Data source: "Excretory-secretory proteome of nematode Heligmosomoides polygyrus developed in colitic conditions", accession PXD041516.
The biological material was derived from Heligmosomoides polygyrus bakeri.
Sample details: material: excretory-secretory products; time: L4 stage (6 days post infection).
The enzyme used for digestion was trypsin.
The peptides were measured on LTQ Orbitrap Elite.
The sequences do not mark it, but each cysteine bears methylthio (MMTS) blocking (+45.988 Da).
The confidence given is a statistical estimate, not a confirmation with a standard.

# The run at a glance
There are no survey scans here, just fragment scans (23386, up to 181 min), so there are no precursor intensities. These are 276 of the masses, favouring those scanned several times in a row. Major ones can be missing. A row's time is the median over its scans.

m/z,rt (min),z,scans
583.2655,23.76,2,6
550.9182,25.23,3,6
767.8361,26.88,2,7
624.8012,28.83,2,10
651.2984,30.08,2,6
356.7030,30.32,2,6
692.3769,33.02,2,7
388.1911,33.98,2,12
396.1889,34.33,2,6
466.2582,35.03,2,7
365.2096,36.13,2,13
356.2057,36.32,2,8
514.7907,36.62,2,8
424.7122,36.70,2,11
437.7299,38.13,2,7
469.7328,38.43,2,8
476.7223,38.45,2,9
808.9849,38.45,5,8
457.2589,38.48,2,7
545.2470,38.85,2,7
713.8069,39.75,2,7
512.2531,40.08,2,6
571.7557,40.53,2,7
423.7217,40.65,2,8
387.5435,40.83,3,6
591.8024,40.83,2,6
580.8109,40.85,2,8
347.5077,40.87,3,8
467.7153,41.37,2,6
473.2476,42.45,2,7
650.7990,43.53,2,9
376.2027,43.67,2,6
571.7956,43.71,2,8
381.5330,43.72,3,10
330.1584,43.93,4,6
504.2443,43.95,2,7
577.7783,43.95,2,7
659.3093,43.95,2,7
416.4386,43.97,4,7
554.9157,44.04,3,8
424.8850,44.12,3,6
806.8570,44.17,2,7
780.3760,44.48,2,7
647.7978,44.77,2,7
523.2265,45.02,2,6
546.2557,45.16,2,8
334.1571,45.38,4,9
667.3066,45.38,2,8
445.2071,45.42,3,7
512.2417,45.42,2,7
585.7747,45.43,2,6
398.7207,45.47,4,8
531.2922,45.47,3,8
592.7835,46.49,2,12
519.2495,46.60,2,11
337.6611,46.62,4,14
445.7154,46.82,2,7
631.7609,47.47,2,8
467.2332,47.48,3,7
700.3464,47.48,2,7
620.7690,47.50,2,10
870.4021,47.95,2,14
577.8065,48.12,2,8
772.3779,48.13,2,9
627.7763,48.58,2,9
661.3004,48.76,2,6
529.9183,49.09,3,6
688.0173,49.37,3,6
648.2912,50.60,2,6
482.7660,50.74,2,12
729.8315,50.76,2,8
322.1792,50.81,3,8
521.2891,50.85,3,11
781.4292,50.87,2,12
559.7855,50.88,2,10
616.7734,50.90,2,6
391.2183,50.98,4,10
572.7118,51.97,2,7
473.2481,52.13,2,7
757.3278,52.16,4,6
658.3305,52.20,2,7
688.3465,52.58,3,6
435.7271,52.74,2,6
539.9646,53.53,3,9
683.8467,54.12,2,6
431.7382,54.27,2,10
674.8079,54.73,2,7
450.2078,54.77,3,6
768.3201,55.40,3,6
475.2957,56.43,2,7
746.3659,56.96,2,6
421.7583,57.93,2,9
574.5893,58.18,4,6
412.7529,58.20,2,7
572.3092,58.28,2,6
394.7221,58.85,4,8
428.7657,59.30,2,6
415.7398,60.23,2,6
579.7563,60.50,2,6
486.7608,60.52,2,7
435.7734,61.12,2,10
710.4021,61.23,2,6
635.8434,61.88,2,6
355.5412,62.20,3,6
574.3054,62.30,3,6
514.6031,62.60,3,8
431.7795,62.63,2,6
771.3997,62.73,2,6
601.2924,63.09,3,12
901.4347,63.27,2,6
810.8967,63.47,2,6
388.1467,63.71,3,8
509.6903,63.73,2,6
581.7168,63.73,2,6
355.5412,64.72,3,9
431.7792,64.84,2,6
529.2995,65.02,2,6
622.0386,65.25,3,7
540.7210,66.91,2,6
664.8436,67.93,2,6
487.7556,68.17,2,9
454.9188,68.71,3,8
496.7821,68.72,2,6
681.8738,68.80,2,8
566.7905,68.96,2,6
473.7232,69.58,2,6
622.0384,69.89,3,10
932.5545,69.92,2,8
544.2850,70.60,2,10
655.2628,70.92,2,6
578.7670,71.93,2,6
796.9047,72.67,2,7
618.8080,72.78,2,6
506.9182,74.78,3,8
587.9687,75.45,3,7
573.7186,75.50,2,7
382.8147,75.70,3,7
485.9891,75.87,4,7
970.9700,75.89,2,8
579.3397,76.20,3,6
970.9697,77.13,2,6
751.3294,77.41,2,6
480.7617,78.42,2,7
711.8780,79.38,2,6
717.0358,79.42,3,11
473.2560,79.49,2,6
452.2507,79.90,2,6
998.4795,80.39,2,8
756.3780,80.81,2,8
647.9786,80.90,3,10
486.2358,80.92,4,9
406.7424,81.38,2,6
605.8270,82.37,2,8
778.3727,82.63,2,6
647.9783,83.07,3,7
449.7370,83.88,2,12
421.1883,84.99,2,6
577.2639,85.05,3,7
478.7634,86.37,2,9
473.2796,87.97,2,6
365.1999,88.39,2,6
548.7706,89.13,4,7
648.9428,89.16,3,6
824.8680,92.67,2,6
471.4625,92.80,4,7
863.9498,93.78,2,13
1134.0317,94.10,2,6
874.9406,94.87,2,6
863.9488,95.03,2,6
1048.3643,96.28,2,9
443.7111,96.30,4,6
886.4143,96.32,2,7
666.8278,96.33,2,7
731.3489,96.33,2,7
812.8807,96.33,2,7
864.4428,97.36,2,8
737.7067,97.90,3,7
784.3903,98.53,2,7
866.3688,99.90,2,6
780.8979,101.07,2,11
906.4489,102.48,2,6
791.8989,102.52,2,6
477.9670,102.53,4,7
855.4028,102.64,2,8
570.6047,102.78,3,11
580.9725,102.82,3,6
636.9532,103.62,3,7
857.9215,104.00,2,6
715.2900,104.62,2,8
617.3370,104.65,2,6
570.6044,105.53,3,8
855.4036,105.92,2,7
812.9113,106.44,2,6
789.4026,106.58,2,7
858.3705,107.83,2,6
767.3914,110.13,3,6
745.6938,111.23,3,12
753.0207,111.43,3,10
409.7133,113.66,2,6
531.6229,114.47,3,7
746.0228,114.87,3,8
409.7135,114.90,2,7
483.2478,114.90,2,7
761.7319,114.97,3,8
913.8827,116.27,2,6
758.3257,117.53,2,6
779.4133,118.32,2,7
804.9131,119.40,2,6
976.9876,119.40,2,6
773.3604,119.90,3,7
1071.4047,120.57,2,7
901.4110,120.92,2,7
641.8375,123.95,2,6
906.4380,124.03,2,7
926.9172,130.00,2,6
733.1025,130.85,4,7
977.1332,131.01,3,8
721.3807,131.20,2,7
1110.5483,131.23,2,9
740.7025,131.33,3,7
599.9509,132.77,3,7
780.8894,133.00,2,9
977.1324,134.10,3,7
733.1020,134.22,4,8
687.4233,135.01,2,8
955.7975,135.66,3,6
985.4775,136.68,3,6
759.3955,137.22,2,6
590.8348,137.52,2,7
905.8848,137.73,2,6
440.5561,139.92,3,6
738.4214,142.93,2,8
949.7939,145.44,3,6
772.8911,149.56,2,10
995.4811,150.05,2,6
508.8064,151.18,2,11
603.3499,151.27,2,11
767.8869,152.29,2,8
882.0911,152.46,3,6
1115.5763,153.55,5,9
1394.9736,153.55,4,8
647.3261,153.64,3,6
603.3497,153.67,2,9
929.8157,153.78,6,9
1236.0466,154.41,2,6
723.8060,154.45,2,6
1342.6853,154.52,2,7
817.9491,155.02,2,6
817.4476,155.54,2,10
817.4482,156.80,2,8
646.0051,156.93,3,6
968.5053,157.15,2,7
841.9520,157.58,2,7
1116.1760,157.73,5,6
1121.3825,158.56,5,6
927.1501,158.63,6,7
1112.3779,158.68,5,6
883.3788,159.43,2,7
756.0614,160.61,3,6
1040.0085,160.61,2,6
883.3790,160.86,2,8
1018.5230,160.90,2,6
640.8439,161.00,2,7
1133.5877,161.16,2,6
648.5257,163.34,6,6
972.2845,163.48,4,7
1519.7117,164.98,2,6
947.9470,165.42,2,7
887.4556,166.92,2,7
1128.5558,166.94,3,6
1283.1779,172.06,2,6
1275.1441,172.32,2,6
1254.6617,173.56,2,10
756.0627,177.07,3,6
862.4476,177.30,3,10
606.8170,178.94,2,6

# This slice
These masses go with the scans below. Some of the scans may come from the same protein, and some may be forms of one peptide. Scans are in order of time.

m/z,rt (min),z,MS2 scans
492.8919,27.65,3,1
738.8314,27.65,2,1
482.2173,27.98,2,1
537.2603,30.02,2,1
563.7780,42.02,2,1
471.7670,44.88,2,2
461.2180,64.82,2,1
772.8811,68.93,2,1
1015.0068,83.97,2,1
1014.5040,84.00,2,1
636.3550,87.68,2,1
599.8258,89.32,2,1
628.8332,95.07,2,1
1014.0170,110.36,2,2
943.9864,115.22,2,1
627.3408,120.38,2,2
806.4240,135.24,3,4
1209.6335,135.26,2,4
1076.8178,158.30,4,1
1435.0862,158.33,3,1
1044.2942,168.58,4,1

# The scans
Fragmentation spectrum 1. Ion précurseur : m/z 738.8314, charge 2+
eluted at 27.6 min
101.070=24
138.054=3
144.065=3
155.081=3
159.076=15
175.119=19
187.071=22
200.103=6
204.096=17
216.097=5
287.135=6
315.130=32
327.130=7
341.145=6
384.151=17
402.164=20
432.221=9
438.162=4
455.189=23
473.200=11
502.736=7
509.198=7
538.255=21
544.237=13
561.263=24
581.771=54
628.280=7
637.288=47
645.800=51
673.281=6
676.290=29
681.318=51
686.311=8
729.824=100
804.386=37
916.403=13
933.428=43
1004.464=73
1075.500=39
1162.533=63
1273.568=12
What it could be:
#1 DAQSAAEKDEQER (99%)
Source protein: KASH domain-containing protein (HPBE_LOCUS4197, A0A3P8AH06)
Peak annotations: 729.824 [parent-H2O^2], 1004.464 [y8], 1162.533 [y10], 581.771 [y10^2], 645.800 [y11^2], 681.318 [y12^2], 637.288 [y11-NH3^2], 933.428 [y7], 1075.500 [y9], 804.386 [y6], 315.130 [b3], 676.290 [y5], 561.263 [y4], 101.070 [Imm-Q], 455.189 [b5-H2O], 187.071 [b2], 538.255 [y9^2], 402.164 [b4], 175.119 [y1], 384.151 [b4-H2O], 159.076 [a2], 544.237 [b6], 916.403 [b9], 1273.568 [y11-NH3], 473.200 [b5], 432.221 [y3], 502.736 [y8^2], 287.135 [a3], 673.281 [b7], 200.103 [int AQ], 216.097 [int QS]

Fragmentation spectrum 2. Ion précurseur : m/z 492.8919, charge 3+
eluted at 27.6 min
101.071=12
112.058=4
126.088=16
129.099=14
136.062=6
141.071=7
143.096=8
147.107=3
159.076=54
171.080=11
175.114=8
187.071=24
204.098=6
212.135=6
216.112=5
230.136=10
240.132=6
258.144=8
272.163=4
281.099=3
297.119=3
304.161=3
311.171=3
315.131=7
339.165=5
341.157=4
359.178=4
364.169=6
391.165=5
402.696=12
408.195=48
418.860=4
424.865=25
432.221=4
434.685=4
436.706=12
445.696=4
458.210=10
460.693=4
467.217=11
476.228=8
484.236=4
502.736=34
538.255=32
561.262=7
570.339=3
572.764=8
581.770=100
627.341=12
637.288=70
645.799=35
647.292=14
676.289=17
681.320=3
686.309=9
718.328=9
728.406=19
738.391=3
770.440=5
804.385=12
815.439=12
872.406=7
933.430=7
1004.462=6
The same neutral mass as scan 1, at another charge and at about the same time. Recurring here: that scan's y6, y7, y8, y8^2, y9^2, y10^2, y11^2 and y12^2.
What it could be:
#1 DAQSAAEKDEQER (99%)
Source protein: KASH domain-containing protein (HPBE_LOCUS4197, A0A3P8AH06)
Peak annotations: 581.770 [y10^2], 637.288 [y11-NH3^2], 159.076 [a2], 645.799 [y11^2], 502.736 [y8^2], 538.255 [y9^2], 187.071 [b2], 676.289 [y5], 402.696 [y6^2], 101.071 [Imm-Q], 804.385 [y6], 467.217 [y7^2], 458.210 [y7-H2O^2], 258.144 [int EK], 572.764 [y10-H2O^2], 315.131 [b3], 561.262 [y4], 933.430 [y7], 240.132 [int EK-H2O], 1004.462 [y8], 432.221 [y3], 297.119 [b3-H2O], 681.320 [y12^2], 304.161 [y2]

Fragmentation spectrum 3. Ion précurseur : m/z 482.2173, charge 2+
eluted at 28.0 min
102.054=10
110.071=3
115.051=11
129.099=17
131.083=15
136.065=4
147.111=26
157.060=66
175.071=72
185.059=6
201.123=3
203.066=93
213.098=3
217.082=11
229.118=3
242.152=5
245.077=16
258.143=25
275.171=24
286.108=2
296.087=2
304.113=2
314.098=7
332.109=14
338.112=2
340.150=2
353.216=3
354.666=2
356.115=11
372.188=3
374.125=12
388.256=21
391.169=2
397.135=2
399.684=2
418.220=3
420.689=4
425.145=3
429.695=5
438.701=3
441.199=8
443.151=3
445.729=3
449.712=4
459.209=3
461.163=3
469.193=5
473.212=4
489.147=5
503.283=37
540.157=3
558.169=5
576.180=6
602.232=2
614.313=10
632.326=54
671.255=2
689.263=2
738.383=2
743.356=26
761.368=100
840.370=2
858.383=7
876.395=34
What it could be:
#1 SDEEDLQK (99%)
Source protein: KASH domain-containing protein (HPBE_LOCUS4197, A0A3P8AH06)
Peak annotations: 761.368 [y6], 203.066 [b2], 175.071 [a2], 632.326 [y5], 503.283 [y4], 876.395 [y7], 147.111 [y1], 743.356 [y6-H2O], 258.143 [y2-NH3], 275.171 [y2], 388.256 [y3], 245.077 [int DE], 332.109 [b3], 217.082 [int DE-CO], 102.054 [Imm-E], 614.313 [y5-H2O], 858.383 [y7-H2O], 314.098 [b3-H2O], 576.180 [b5], 242.152 [int LQ], 489.147 [int DEED], 429.695 [y7-H2O^2], 558.169 [b5-H2O], 473.212 [parent-H2O^2], 229.118 [int DL], 438.701 [y7^2], 201.123 [int DL-CO], 304.113 [a3], 689.263 [b6], 671.255 [b6-H2O]

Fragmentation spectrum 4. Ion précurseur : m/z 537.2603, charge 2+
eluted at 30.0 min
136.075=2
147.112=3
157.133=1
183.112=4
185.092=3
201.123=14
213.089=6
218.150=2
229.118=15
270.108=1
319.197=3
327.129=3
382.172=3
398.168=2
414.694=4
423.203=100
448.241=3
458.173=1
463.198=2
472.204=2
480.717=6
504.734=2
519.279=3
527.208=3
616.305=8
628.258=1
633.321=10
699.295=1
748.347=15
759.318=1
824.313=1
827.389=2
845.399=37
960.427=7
What it could be:
#1 IDPDNAETAK (99%)
Source protein: KASH domain-containing protein (HPBE_LOCUS4197, A0A3P8AH06)
Peak annotations: 423.203 [y8^2], 845.399 [y8], 748.347 [y7], 229.118 [b2], 201.123 [a2], 633.321 [y6], 960.427 [y9], 480.717 [y9^2], 213.089 [int DP], 414.694 [y8-NH3^2], 319.197 [y3], 185.092 [int DP-CO], 147.112 [y1], 519.279 [y5], 527.208 [int PDNAE], 327.129 [int PDN], 448.241 [y4], 398.168 [int PDNA], 827.389 [y8-H2O], 218.150 [y2], 472.204 [y9-NH3^2], 628.258 [int PDNAET]

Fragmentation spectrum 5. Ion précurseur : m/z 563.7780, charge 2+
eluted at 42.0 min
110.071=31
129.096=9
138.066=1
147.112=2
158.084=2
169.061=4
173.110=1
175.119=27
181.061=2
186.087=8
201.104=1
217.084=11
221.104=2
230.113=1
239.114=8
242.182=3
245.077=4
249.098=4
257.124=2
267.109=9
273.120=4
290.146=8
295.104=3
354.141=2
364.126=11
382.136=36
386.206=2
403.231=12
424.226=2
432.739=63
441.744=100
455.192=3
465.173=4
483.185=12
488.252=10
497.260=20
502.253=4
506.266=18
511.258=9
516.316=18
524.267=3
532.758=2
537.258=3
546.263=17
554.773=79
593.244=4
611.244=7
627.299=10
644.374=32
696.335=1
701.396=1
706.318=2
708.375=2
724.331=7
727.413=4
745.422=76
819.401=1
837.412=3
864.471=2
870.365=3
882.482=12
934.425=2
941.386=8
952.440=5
What it could be:
#1 DEHTQLLDR (99%)
Source protein: KASH domain-containing protein (HPBE_LOCUS4197, A0A3P8AH06)
Peak annotations: 441.744 [y7^2], 554.773 [parent-H2O^2], 745.422 [y6], 432.739 [y7-H2O^2], 382.136 [b3], 644.374 [y5], 110.071 [Imm-H], 175.119 [y1], 497.260 [y8-H2O^2], 516.316 [y4], 506.266 [y8^2], 882.482 [y7], 483.185 [b4], 403.231 [y3], 217.084 [a2], 364.126 [b3-H2O], 267.109 [int EH], 239.114 [int HT], 290.146 [y2], 611.244 [b5], 724.331 [b6], 952.440 [b8], 727.413 [y6-H2O], 249.098 [int EH-H2O], 245.077 [b2], 465.173 [b4-H2O], 273.120 [y2-NH3], 837.412 [b7], 455.192 [a4], 934.425 [b8-H2O], 864.471 [y7-H2O], 354.141 [a3], 221.104 [int HT-H2O], 706.318 [b6-H2O], 386.206 [y3-NH3], 819.401 [b7-H2O], 230.113 [int TQ], 696.335 [a6]

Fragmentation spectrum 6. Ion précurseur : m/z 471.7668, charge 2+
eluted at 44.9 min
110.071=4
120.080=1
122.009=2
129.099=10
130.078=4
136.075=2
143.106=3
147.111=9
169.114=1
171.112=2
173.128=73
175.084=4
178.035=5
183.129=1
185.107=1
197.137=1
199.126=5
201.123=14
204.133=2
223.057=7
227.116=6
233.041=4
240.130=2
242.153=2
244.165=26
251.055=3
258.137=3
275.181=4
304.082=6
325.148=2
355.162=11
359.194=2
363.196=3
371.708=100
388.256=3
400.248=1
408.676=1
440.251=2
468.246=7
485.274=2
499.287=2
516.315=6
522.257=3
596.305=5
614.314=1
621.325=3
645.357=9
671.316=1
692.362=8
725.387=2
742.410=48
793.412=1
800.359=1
What it could be:
#1 SLPEQLQK (85%)
#2 anything else (15%)
Source protein: KASH domain-containing protein (HPBE_LOCUS4197, A0A3P8AH06)
Peak annotations: 371.708 [y6^2], 173.128 [a2], 742.410 [y6], 201.123 [b2], 355.162 [int PEQ], 645.357 [y5], 147.111 [y1], 468.246 [int LPEQ], 516.315 [y4], 596.305 [int PEQLQ], 388.256 [y3], 363.196 [y6-NH3^2], 499.287 [y4-NH3], 725.387 [y6-NH3]

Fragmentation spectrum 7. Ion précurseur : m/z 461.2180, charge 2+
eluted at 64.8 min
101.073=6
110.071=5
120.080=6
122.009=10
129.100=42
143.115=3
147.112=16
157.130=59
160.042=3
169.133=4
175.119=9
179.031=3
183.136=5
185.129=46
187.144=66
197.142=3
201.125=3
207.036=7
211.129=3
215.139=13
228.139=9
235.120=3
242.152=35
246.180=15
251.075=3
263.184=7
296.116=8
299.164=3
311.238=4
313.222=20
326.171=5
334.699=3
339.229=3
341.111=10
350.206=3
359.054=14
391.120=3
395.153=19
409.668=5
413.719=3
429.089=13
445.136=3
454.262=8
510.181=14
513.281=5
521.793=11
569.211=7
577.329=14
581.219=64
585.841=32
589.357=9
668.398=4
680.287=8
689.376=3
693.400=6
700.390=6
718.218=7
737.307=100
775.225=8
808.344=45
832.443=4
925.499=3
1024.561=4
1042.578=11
What it could be:
#1 LAGVADACR (99%)
Source protein: KASH domain-containing protein (HPBE_LOCUS4197, A0A3P8AH06)
Peak annotations: 737.307 [y7], 581.219 [y5], 185.129 [b2], 808.344 [y8], 242.152 [b3], 395.153 [y3], 510.181 [y4], 175.119 [y1], 680.287 [y6]

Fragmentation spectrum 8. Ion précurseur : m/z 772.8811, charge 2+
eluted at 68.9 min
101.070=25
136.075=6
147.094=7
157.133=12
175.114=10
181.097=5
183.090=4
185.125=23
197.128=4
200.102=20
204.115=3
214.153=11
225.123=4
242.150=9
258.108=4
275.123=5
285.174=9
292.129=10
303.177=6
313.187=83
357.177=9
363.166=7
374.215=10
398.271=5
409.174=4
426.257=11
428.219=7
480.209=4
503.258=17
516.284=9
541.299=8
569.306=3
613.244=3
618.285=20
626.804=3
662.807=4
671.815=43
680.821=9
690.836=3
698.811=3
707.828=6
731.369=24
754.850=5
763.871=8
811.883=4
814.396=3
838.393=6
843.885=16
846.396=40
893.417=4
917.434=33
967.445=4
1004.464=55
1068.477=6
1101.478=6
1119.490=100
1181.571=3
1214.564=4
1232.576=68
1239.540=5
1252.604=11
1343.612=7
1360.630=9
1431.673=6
What it could be:
#1 IAQLDSADLDEAQR (99%)
Source protein: KASH domain-containing protein (HPBE_LOCUS4197, A0A3P8AH06)
Peak annotations: 1119.490 [y10], 313.187 [b3], 1232.576 [y11], 1004.464 [y9], 671.815 [y12-H2O^2], 846.396 [y7], 917.434 [y8], 101.070 [Imm-Q], 731.369 [y6], 618.285 [y5], 200.102 [int AQ], 503.258 [y4], 157.133 [a2], 214.153 [int QL-CO], 374.215 [y3], 680.821 [y12^2], 357.177 [int QLD], 1360.630 [y12], 242.150 [int QL], 763.871 [parent-H2O^2], 541.299 [b5], 1343.612 [y12-NH3], 1431.673 [y13], 707.828 [y13-NH3^2], 1101.478 [y10-H2O], 303.177 [y2], 1214.564 [y11-H2O], 814.396 [b8]

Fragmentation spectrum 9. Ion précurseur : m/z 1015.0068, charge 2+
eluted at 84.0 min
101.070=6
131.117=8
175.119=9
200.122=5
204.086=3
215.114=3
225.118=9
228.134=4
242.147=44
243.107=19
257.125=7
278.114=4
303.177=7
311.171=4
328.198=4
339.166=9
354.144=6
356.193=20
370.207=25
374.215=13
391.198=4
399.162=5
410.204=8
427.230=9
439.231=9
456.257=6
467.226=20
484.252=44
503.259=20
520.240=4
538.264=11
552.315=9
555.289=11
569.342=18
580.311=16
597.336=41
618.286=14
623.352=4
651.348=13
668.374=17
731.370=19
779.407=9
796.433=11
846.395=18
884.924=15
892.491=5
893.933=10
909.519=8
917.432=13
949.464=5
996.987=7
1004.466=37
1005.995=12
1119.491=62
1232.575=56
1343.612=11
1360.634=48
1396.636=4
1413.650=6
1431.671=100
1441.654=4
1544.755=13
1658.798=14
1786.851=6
What it could be:
#1 LQQNIAQLDSADLDEAQR selected as M+1 (99%)
Source protein: KASH domain-containing protein (HPBE_LOCUS4197, A0A3P8AH06)
Peak annotations: 1431.671 [y13], 1119.491 [y10], 1232.575 [y11], 1360.634 [y12], 242.147 [b2], 484.252 [b4], 597.336 [b5], 1004.466 [y9], 370.207 [b3], 503.259 [y4], 467.226 [b4-NH3], 356.193 [int QNI], 243.107 [int QN], 731.370 [y6], 569.342 [a5], 846.395 [y7], 668.374 [b6], 580.311 [b5-NH3], 884.924 [y16-H2O^2], 1658.798 [y15], 618.286 [y5], 917.432 [y8], 1544.755 [y14], 374.215 [y3], 651.348 [b6-NH3], 1005.995 [parent-NH3^2], 796.433 [b7], 1343.612 [y12-NH3], 893.933 [y16^2], 175.119 [y1], 427.230 [int QNIA], 779.407 [b7-NH3], 909.519 [b8], 257.125 [int QQ], 303.177 [y2], 1413.650 [y13-H2O], 456.257 [a4], 1786.851 [y16], 101.070 [Imm-Q], 892.491 [b8-NH3], 228.134 [int NI], 215.114 [int QN-CO]

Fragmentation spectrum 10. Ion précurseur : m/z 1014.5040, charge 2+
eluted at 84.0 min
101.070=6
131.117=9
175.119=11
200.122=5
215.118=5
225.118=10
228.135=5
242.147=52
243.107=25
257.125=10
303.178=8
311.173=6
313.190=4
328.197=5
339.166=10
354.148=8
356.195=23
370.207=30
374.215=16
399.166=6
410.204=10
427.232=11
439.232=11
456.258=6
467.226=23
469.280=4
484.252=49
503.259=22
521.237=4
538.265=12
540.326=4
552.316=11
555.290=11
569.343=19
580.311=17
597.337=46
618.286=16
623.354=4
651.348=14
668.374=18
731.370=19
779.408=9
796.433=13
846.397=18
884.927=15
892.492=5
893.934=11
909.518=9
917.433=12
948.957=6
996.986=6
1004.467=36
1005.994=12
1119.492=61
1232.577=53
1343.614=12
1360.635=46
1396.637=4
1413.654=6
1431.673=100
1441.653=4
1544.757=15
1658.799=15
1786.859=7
Against scan 8, the neutral mass is about 483.25 Da heavier. The peaks in common include scan 8's y6, y7, y8, y9, y10, y11, y12 and y13. Moved by the same mass: that scan's b3 to 796.433 (b7 here).
What it could be:
#1 LQQNIAQLDSADLDEAQR (99%)
Source protein: KASH domain-containing protein (HPBE_LOCUS4197, A0A3P8AH06)
Peak annotations: 1431.673 [y13], 1119.492 [y10], 1232.577 [y11], 484.252 [b4], 1360.635 [y12], 597.337 [b5], 1004.467 [y9], 370.207 [b3], 243.107 [int QN], 467.226 [b4-NH3], 356.195 [int QNI], 503.259 [y4], 731.370 [y6], 569.343 [a5], 668.374 [b6], 846.397 [y7], 580.311 [b5-NH3], 618.286 [y5], 374.215 [y3], 884.927 [y16-H2O^2], 1658.799 [y15], 1544.757 [y14], 651.348 [b6-NH3], 796.433 [b7], 917.433 [y8], 1005.994 [parent-NH3^2], 1343.614 [y12-NH3], 893.934 [y16^2], 175.119 [y1], 427.232 [int QNIA], 257.125 [int QQ], 909.518 [b8], 779.408 [b7-NH3], 303.178 [y2], 1786.859 [y16], 101.070 [Imm-Q], 456.258 [a4], 948.957 [y17-H2O^2], 1413.654 [y13-H2O], 228.135 [int NI], 892.492 [b8-NH3], 313.190 [int IAQ]

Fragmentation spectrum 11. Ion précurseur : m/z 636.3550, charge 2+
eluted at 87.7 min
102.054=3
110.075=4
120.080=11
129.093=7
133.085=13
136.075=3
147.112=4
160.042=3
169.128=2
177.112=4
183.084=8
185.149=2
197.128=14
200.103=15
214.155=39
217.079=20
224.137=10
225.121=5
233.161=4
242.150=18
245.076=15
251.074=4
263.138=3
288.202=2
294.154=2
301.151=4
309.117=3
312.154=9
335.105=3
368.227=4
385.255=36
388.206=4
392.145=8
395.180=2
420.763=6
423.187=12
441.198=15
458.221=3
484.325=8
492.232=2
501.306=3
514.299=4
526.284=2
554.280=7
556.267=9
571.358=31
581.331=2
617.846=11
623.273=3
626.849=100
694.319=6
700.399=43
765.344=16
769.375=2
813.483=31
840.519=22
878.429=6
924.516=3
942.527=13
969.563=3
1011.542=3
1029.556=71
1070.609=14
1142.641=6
What it could be:
#1 QLSELESVPLR selected as M+1 (99%)
Source protein: KASH domain-containing protein (HPBE_LOCUS4197, A0A3P8AH06)
Peak annotations: 626.849 [parent-H2O^2], 1029.556 [y9], 700.399 [y6], 214.155 [a2], 385.255 [y3], 813.483 [y7], 571.358 [y5], 242.150 [b2], 441.198 [b4-NH3], 197.128 [int VP], 942.527 [y8], 224.137 [b2-H2O], 312.154 [b3-NH3], 484.325 [y4], 554.280 [b5-NH3], 1142.641 [y10], 225.121 [b2-NH3], 368.227 [y3-NH3], 102.054 [Imm-E], 458.221 [b4], 1011.542 [y9-H2O], 924.516 [y8-H2O], 288.202 [y2], 769.375 [b7-H2O]

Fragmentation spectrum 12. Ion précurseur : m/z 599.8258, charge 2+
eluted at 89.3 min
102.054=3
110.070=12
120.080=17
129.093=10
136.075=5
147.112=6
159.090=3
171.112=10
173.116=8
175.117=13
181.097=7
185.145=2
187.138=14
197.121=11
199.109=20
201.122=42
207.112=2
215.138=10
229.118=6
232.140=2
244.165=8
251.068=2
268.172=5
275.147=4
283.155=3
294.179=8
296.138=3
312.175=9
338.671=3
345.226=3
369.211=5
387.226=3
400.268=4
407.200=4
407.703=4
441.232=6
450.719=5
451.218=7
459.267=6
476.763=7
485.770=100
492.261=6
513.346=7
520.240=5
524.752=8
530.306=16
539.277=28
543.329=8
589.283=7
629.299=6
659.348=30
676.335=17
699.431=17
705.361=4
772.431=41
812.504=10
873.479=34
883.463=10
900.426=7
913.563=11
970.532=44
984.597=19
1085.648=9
What it could be:
#1 DIPTLEANLGR (99%)
Source protein: KASH domain-containing protein (HPBE_LOCUS4197, A0A3P8AH06)
Peak annotations: 485.770 [y9^2], 970.532 [y9], 201.122 [a2], 772.431 [y7], 873.479 [y8], 659.348 [y6], 199.109 [int PT], 530.306 [y5], 175.117 [y1], 215.138 [int TL], 171.112 [int LG], 476.763 [y9-H2O^2], 181.097 [int PT-H2O], 459.267 [y4], 441.232 [int PTLE], 229.118 [b2], 102.054 [Imm-E], 345.226 [y3], 232.140 [y2]

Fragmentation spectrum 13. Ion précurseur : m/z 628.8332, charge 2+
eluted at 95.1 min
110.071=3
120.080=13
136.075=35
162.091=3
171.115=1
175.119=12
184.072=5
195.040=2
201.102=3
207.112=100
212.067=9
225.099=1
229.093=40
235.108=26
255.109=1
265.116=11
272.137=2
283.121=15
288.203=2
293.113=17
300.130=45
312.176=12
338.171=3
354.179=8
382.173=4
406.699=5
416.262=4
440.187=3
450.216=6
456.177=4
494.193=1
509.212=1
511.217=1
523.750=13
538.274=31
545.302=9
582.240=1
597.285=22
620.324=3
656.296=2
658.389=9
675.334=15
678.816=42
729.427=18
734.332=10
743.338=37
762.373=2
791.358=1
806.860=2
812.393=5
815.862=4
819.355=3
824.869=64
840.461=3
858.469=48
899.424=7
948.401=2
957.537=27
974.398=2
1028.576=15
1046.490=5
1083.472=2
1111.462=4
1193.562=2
What it could be:
#1 NNAVEALEQLR (99%)
Source protein: KASH domain-containing protein (HPBE_LOCUS4197, A0A3P8AH06)
Peak annotations: 858.469 [y7], 300.130 [b3], 229.093 [b2], 957.537 [y8], 729.427 [y6], 1028.576 [y9], 175.119 [y1], 658.389 [y5], 212.067 [b2-NH3], 545.302 [y4], 416.262 [y3], 382.173 [b4-NH3], 840.461 [y7-H2O], 620.324 [parent-NH3^2], 288.203 [y2], 272.137 [a3], 511.217 [b5-NH3]
Probable co-eluting peptide: SFYEYFFSHHPEHR (3+), giving 235.108 [b2], 312.176 [y2], 538.274 [y4], 675.334 [y5], 812.393 [y6], 899.424 [y7], 1046.490 [y8], 1193.562 [y9]

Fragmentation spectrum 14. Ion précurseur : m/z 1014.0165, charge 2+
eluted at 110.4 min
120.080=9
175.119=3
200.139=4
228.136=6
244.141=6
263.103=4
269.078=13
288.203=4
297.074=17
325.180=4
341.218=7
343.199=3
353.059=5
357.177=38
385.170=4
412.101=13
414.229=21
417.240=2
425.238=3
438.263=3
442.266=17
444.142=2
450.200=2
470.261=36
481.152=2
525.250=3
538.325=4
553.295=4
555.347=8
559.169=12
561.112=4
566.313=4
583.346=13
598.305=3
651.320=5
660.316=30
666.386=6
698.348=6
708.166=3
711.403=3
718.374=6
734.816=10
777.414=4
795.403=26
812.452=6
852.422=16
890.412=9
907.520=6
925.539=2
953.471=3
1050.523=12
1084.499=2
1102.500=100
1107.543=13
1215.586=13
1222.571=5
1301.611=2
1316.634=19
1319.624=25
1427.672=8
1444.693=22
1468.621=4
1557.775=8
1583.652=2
What it could be:
#1 LENLIQTIPDGDATEELR (99%)
Source protein: KASH domain-containing protein (HPBE_LOCUS4197, A0A3P8AH06)
Peak annotations: 1102.500 [y10], 357.177 [b3], 470.261 [b4], 1444.693 [y13], 1316.634 [y12], 442.266 [a4], 583.346 [b5], 1215.586 [y11], 1427.672 [y13-NH3], 555.347 [a5], 1557.775 [y14], 341.218 [int NLI], 718.374 [y6], 228.136 [int NL], 812.452 [b7], 907.520 [b8-H2O], 200.139 [int NL-CO], 566.313 [b5-NH3], 288.203 [y2], 711.403 [b6], 175.119 [y1], 343.199 [int IQT], 925.539 [b8], 1084.499 [y10-H2O]

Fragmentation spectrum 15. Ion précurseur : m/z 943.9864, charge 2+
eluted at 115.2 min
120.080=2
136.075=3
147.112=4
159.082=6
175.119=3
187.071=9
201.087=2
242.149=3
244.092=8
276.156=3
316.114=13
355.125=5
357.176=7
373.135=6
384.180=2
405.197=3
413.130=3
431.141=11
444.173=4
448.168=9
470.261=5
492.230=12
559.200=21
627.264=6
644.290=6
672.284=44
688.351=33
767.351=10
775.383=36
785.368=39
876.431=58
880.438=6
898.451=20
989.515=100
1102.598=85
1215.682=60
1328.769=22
What it could be:
#1 DAEDQLLIITSPVSEEK (99%)
Source protein: KASH domain-containing protein (HPBE_LOCUS4197, A0A3P8AH06)
Peak annotations: 989.515 [y9], 1102.598 [y10], 1215.682 [y11], 876.431 [y8], 672.284 [b6], 785.368 [b7], 775.383 [y7], 688.351 [y6], 1328.769 [y12], 559.200 [b5], 898.451 [b8], 316.114 [b3], 492.230 [y4], 431.141 [b4], 767.351 [b7-H2O], 187.071 [b2], 244.092 [int DQ], 357.176 [int DQL], 373.135 [int EDQ], 880.438 [b8-H2O], 644.290 [a6], 470.261 [int DQLL], 355.125 [int EDQ-H2O], 147.112 [y1], 444.173 [int AEDQ], 276.156 [y2], 405.197 [y3], 242.149 [int QL], 413.130 [b4-H2O], 201.087 [int AE]

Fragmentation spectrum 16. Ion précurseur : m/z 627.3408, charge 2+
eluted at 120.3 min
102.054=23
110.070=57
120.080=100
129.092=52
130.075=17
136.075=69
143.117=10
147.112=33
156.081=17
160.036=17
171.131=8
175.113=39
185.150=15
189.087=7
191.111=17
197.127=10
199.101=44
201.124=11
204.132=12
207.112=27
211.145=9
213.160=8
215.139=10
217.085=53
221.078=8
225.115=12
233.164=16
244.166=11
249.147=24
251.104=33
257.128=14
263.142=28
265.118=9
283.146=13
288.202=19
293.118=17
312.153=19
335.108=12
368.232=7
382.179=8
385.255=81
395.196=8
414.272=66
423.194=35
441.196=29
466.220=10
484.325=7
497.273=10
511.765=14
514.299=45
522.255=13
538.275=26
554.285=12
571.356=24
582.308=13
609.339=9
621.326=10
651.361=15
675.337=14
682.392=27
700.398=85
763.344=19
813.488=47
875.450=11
What it could be:
#1 (-17.03)-QLSELESVPLR (99%)
Source protein: KASH domain-containing protein (HPBE_LOCUS4197, A0A3P8AH06)
Peak annotations: 700.398 [y6], 385.255 [y3], 813.488 [y7], 423.194 [b4-H2O], 441.196 [b4], 207.112 [b2-H2O], 682.392 [y6-H2O], 571.356 [y5], 102.054 [Imm-E], 288.202 [y2], 312.153 [b3], 554.285 [b5], 197.127 [a2], 484.325 [y4], 368.232 [y3-NH3]

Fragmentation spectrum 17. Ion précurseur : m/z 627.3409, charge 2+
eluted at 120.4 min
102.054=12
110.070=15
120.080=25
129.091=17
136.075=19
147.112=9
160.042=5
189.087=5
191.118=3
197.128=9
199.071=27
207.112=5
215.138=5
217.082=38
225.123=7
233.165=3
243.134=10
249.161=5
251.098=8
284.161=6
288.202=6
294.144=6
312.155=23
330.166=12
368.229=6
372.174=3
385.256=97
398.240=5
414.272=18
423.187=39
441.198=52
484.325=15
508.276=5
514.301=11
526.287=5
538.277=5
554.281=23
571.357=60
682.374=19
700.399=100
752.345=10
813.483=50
The same precursor as scan 16 and at about the same time. Shared peaks include scan 16's b4, b5, y2, y3, y4, y5, y6 and y7.
What it could be:
#1 (-17.03)-QLSELESVPLR (99%)
Source protein: KASH domain-containing protein (HPBE_LOCUS4197, A0A3P8AH06)
Peak annotations: 700.399 [y6], 385.256 [y3], 571.357 [y5], 441.198 [b4], 813.483 [y7], 423.187 [b4-H2O], 217.082 [int SE], 199.071 [int SE-H2O], 312.155 [b3], 554.281 [b5], 484.325 [y4], 102.054 [Imm-E], 330.166 [int LSE], 243.134 [int EL], 752.345 [b7-H2O], 197.128 [a2], 225.123 [b2], 288.202 [y2], 294.144 [b3-H2O], 368.229 [y3-NH3], 284.161 [a3], 526.287 [a5], 207.112 [b2-H2O], 215.138 [int EL-CO], 189.087 [int SE-CO], 398.240 [y7-H2O^2], 372.174 [int ELE]

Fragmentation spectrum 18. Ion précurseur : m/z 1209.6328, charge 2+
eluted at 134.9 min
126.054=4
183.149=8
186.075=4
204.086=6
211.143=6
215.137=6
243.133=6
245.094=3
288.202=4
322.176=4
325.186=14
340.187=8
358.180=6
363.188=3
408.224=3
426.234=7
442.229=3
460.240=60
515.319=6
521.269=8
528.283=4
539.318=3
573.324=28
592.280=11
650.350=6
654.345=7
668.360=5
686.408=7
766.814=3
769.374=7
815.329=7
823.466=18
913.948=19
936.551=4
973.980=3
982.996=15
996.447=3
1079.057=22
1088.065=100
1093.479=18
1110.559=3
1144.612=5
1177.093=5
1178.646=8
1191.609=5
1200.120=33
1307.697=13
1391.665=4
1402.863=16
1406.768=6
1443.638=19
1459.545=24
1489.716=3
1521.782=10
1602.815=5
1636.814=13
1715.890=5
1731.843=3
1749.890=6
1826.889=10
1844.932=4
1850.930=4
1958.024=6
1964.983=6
What it could be:
#1 ELPINTLDDVENQIHILPSEK selected as M+1 (99%)
Source protein: KASH domain-containing protein (HPBE_LOCUS4197, A0A3P8AH06)
Peak annotations: 1088.065 [y19^2], 460.240 [y4], 1200.120 [parent-H2O^2], 573.324 [y5], 1079.057 [y19-H2O^2], 823.466 [y7], 982.996 [y17^2], 325.186 [int PIN], 1307.697 [y11], 1636.814 [y14], 1521.782 [y13], 1178.646 [y10], 340.187 [b3], 183.149 [int LP-CO], 654.345 [y11^2], 686.408 [y6], 426.234 [int PINT], 1958.024 [b17], 1749.890 [y15], 1406.768 [y12], 650.350 [b6-H2O], 215.137 [a2], 1964.983 [y17], 211.143 [int LP], 243.133 [b2], 668.360 [b6], 1144.612 [y20^2], 936.551 [y8], 1850.930 [y16], 1844.932 [b16], 322.176 [b3-H2O], 973.980 [y17-H2O^2], 539.318 [int PINTL], 363.188 [y3], 442.229 [y4-H2O], 1731.843 [b15], 1110.559 [b10]

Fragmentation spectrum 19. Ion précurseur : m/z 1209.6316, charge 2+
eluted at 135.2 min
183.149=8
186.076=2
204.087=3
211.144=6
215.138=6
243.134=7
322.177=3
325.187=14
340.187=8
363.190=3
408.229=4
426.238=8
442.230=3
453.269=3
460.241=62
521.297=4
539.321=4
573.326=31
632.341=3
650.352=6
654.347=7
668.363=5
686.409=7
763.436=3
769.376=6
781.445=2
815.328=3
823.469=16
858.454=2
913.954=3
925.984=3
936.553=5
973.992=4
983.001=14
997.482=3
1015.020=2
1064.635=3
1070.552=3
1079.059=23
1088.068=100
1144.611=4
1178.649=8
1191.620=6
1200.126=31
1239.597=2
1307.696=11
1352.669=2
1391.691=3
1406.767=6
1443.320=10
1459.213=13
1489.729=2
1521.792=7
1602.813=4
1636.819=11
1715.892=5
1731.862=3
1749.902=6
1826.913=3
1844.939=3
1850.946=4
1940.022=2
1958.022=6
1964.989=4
What it could be:
#1 ELPINTLDDVENQIHILPSEK selected as M+1 (99%)
Source protein: KASH domain-containing protein (HPBE_LOCUS4197, A0A3P8AH06)
Peak annotations: 1088.068 [y19^2], 460.241 [y4], 1200.126 [parent-H2O^2], 573.326 [y5], 1079.059 [y19-H2O^2], 823.469 [y7], 325.187 [int PIN], 983.001 [y17^2], 1636.819 [y14], 1307.696 [y11], 183.149 [int LP-CO], 340.187 [b3], 1178.649 [y10], 426.238 [int PINT], 1521.792 [y13], 686.409 [y6], 243.134 [b2], 654.347 [y11^2], 215.138 [a2], 650.352 [b6-H2O], 1406.767 [y12], 1958.022 [b17], 1749.902 [y15], 211.144 [int LP], 668.363 [b6], 936.553 [y8], 1964.989 [y17], 1144.611 [y20^2], 1850.946 [y16], 973.992 [y17-H2O^2], 539.321 [int PINTL], 442.230 [y4-H2O], 1844.939 [b16], 363.190 [y3], 925.984 [y16^2], 1731.862 [b15], 763.436 [b7-H2O], 322.177 [b3-H2O], 1826.913 [b16-H2O], 453.269 [b4], 781.445 [b7], 1940.022 [b17-H2O]

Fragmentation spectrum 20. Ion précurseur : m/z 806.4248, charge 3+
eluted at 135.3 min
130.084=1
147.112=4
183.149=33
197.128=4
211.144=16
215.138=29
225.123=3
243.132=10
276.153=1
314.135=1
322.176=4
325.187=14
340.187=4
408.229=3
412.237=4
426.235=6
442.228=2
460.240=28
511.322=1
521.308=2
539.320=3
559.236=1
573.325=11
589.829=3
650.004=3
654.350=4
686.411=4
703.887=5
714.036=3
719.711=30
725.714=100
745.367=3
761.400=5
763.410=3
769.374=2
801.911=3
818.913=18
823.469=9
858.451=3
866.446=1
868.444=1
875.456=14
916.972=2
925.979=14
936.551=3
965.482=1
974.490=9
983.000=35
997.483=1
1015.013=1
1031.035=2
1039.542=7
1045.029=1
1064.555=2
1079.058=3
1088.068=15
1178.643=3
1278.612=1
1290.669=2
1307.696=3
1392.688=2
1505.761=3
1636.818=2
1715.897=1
What it could be:
#1 ELPINTLDDVENQIHILPSEK (99%)
Source protein: KASH domain-containing protein (HPBE_LOCUS4197, A0A3P8AH06)
Peak annotations: 725.714 [y19^3], 983.000 [y17^2], 183.149 [int LP-CO], 215.138 [a2], 460.240 [y4], 818.913 [y14^2], 211.144 [int LP], 1088.068 [y19^2], 875.456 [y15^2], 325.187 [int PIN], 925.979 [y16^2], 573.325 [y5], 243.132 [b2], 823.469 [y7], 974.490 [y17-NH3^2], 1039.542 [y18^2], 426.235 [int PINT], 761.400 [y13^2], 703.887 [y12^2], 322.176 [b3-H2O], 686.411 [y6], 340.187 [b3], 654.350 [y11^2], 412.237 [y7^2], 147.112 [y1], 1307.696 [y11], 589.829 [y10^2], 1079.058 [y19-H2O^2], 1178.643 [y10], 936.551 [y8], 225.123 [b2-H2O], 763.410 [y20^3], 539.320 [int PINTL], 916.972 [y16-H2O^2], 1636.818 [y14], 1031.035 [y18-NH3^2], 442.228 [y4-H2O], 1290.669 [y11-NH3], 276.153 [y2], 314.135 [int PSE], 130.084 [y1-NH3]

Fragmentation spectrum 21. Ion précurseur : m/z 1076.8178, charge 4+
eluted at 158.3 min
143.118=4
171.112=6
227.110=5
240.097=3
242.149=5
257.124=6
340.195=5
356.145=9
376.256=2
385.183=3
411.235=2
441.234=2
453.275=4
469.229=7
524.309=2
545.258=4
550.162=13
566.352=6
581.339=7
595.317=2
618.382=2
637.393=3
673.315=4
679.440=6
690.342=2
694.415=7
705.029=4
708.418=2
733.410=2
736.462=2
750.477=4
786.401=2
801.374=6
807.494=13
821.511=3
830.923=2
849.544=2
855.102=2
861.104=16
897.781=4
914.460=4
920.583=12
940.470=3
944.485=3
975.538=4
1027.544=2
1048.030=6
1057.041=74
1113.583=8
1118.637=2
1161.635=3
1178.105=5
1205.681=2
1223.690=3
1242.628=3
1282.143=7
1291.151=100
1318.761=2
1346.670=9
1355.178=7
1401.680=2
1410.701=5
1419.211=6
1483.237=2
What it could be:
#1 AVAPEILLISESLQQQPEEIPQNLNEQQSVLEDLETKK selected as M+3 (99%)
Source protein: KASH domain-containing protein (HPBE_LOCUS4197, A0A3P8AH06)
Peak annotations: 1291.151 [y22^2], 1057.041 [y18^2], 861.104 [y22^3], 807.494 [b8], 920.583 [b9], 1346.670 [y23-NH3^2], 356.145 [int PEE], 1113.583 [y19^2], 1355.178 [y23^2], 694.415 [b7], 1282.143 [y22-H2O^2], 469.229 [int PEEI], 171.112 [b2], 257.124 [int QQ], 1048.030 [y18-H2O^2], 1419.211 [y24^2], 679.440 [int PEILLI], 566.352 [int PEILL], 1410.701 [y24-NH3^2], 1178.105 [y20^2], 242.149 [b3], 705.029 [y18^3], 143.118 [a2], 975.538 [y8], 385.183 [int QQQ], 1223.690 [b12], 944.485 [y16^2], 1161.635 [y10], 1242.628 [y21^2], 830.923 [y14^2], 618.382 [y5], 733.410 [y6], 1318.761 [b13-H2O], 1483.237 [y25^2], 1205.681 [b12-H2O], 376.256 [y3], 1118.637 [b11-H2O]

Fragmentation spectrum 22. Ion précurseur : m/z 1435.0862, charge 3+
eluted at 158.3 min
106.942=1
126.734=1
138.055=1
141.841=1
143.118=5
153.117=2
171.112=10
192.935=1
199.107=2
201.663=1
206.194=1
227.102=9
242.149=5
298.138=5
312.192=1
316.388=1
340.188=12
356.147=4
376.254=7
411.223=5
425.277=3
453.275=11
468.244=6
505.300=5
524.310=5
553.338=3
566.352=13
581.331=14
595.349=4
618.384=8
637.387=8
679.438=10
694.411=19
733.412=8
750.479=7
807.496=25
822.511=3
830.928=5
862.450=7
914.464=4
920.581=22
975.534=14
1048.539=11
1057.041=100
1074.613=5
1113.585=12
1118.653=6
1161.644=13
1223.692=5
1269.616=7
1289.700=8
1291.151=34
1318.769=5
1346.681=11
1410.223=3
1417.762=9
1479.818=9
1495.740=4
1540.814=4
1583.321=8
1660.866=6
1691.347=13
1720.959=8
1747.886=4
What it could be:
#1 AVAPEILLISESLQQQPEEIPQNLNEQQSVLEDLETKK selected as M+2 (99%)
Source protein: KASH domain-containing protein (HPBE_LOCUS4197, A0A3P8AH06)
Peak annotations: 1057.041 [y18^2], 1291.151 [y22^2], 807.496 [b8], 920.581 [b9], 694.411 [b7], 975.534 [y8], 581.331 [b6], 1691.347 [y29^2], 1161.644 [y10], 340.188 [int PEI], 1113.585 [y19^2], 1346.681 [y23-NH3^2], 1048.539 [y18-NH3^2], 453.275 [int PEIL], 171.112 [b2], 679.438 [int PEILLI], 1417.762 [y12], 227.102 [int PE], 733.412 [y6], 618.384 [y5], 1289.700 [y11], 1720.959 [b16], 1583.321 [y27^2], 862.450 [y7], 376.254 [y3], 1118.653 [b11-H2O], 1660.866 [y14], 468.244 [b5], 298.138 [int APE], 505.300 [y4], 1223.692 [b12], 143.118 [a2], 1318.769 [b13-H2O], 411.223 [int APEI], 242.149 [b3], 830.928 [y14^2], 1074.613 [y9], 356.147 [int PEE], 1747.886 [y30^2], 1410.223 [y24-H2O^2], 553.338 [a6], 199.107 [int PE-CO]

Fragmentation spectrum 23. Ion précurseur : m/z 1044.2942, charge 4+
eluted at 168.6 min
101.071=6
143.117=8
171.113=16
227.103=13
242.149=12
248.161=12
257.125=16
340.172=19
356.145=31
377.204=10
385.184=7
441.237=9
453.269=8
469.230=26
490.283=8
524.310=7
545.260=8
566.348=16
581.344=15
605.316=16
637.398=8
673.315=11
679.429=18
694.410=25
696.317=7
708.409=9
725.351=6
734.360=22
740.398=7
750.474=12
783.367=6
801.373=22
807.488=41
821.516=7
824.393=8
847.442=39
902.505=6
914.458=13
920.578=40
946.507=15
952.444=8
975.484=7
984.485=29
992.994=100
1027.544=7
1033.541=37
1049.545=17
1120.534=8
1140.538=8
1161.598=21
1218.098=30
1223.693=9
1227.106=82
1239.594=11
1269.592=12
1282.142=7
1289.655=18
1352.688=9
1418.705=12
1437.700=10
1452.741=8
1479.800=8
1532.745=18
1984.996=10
What it could be:
#1 AVAPEILLISESLQQQPEEIPQNLNEQQSVLEDLETK selected as M+1 (98%)
Source protein: KASH domain-containing protein (HPBE_LOCUS4197, A0A3P8AH06)
Peak annotations: 992.994 [y17^2], 1227.106 [y21^2], 807.488 [b8], 920.578 [b9], 847.442 [y7], 1033.541 [y9], 356.145 [int PEE], 1218.098 [y21-H2O^2], 984.485 [y17-NH3^2], 469.230 [int PEEI], 694.410 [b7], 734.360 [y6], 1161.598 [y10], 1532.745 [y13], 1289.655 [y11], 1049.545 [y18^2], 605.316 [y5], 171.113 [b2], 257.125 [int QQ], 946.507 [y8], 227.103 [int PE], 242.149 [b3], 1418.705 [y12], 248.161 [y2], 1984.996 [y17], 377.204 [y3], 1223.693 [b12], 143.117 [a2], 490.283 [y4], 453.269 [int PEIL], 1282.142 [y22-H2O^2], 385.184 [int QQQ], 101.071 [Imm-Q]

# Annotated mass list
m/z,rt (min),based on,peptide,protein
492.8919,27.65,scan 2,DAQSAAEKDEQER,KASH domain-containing protein (A0A3P8AH06)
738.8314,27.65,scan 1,DAQSAAEKDEQER,KASH domain-containing protein (A0A3P8AH06)
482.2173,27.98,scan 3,SDEEDLQK,KASH domain-containing protein (A0A3P8AH06)
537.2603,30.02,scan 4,IDPDNAETAK,KASH domain-containing protein (A0A3P8AH06)
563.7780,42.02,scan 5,DEHTQLLDR,KASH domain-containing protein (A0A3P8AH06)
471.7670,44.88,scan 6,SLPEQLQK,KASH domain-containing protein (A0A3P8AH06)
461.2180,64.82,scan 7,LAGVADACR,KASH domain-containing protein (A0A3P8AH06)
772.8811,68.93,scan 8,IAQLDSADLDEAQR,KASH domain-containing protein (A0A3P8AH06)
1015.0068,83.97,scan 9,LQQNIAQLDSADLDEAQR selected as M+1,KASH domain-containing protein (A0A3P8AH06)
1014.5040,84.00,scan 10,LQQNIAQLDSADLDEAQR,KASH domain-containing protein (A0A3P8AH06)
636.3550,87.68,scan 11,QLSELESVPLR selected as M+1,KASH domain-containing protein (A0A3P8AH06)
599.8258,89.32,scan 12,DIPTLEANLGR,KASH domain-containing protein (A0A3P8AH06)
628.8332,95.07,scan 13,NNAVEALEQLR,KASH domain-containing protein (A0A3P8AH06)
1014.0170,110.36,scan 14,LENLIQTIPDGDATEELR,KASH domain-containing protein (A0A3P8AH06)
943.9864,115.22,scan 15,DAEDQLLIITSPVSEEK,KASH domain-containing protein (A0A3P8AH06)
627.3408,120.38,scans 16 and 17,(-17.03)-QLSELESVPLR,KASH domain-containing protein (A0A3P8AH06)
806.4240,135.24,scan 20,ELPINTLDDVENQIHILPSEK,KASH domain-containing protein (A0A3P8AH06)
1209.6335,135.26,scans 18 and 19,ELPINTLDDVENQIHILPSEK selected as M+1,KASH domain-containing protein (A0A3P8AH06)
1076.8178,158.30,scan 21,AVAPEILLISESLQQQPEEIPQNLNEQQSVLEDLETKK selected as M+3,KASH domain-containing protein (A0A3P8AH06)
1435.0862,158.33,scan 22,AVAPEILLISESLQQQPEEIPQNLNEQQSVLEDLETKK selected as M+2,KASH domain-containing protein (A0A3P8AH06)
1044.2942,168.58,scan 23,AVAPEILLISESLQQQPEEIPQNLNEQQSVLEDLETK selected as M+1,KASH domain-containing protein (A0A3P8AH06)

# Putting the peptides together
- Scans 1, 2, 3, 4, 5, 6, 7, 8, 9, 10, 11, 12, 13, 14, 15, 16, 17, 18, 19, 20, 21, 22 and 23: 16 peptides of KASH domain-containing protein (HPBE_LOCUS4197, A0A3P8AH06). These scans cover residues 509-521, 529-560, 604-614, 652-659, 668-678, 858-867, 880-888, 906-913, 933-970, 973-990, 1027-1043 and 1058-1084 of its 1528 residues.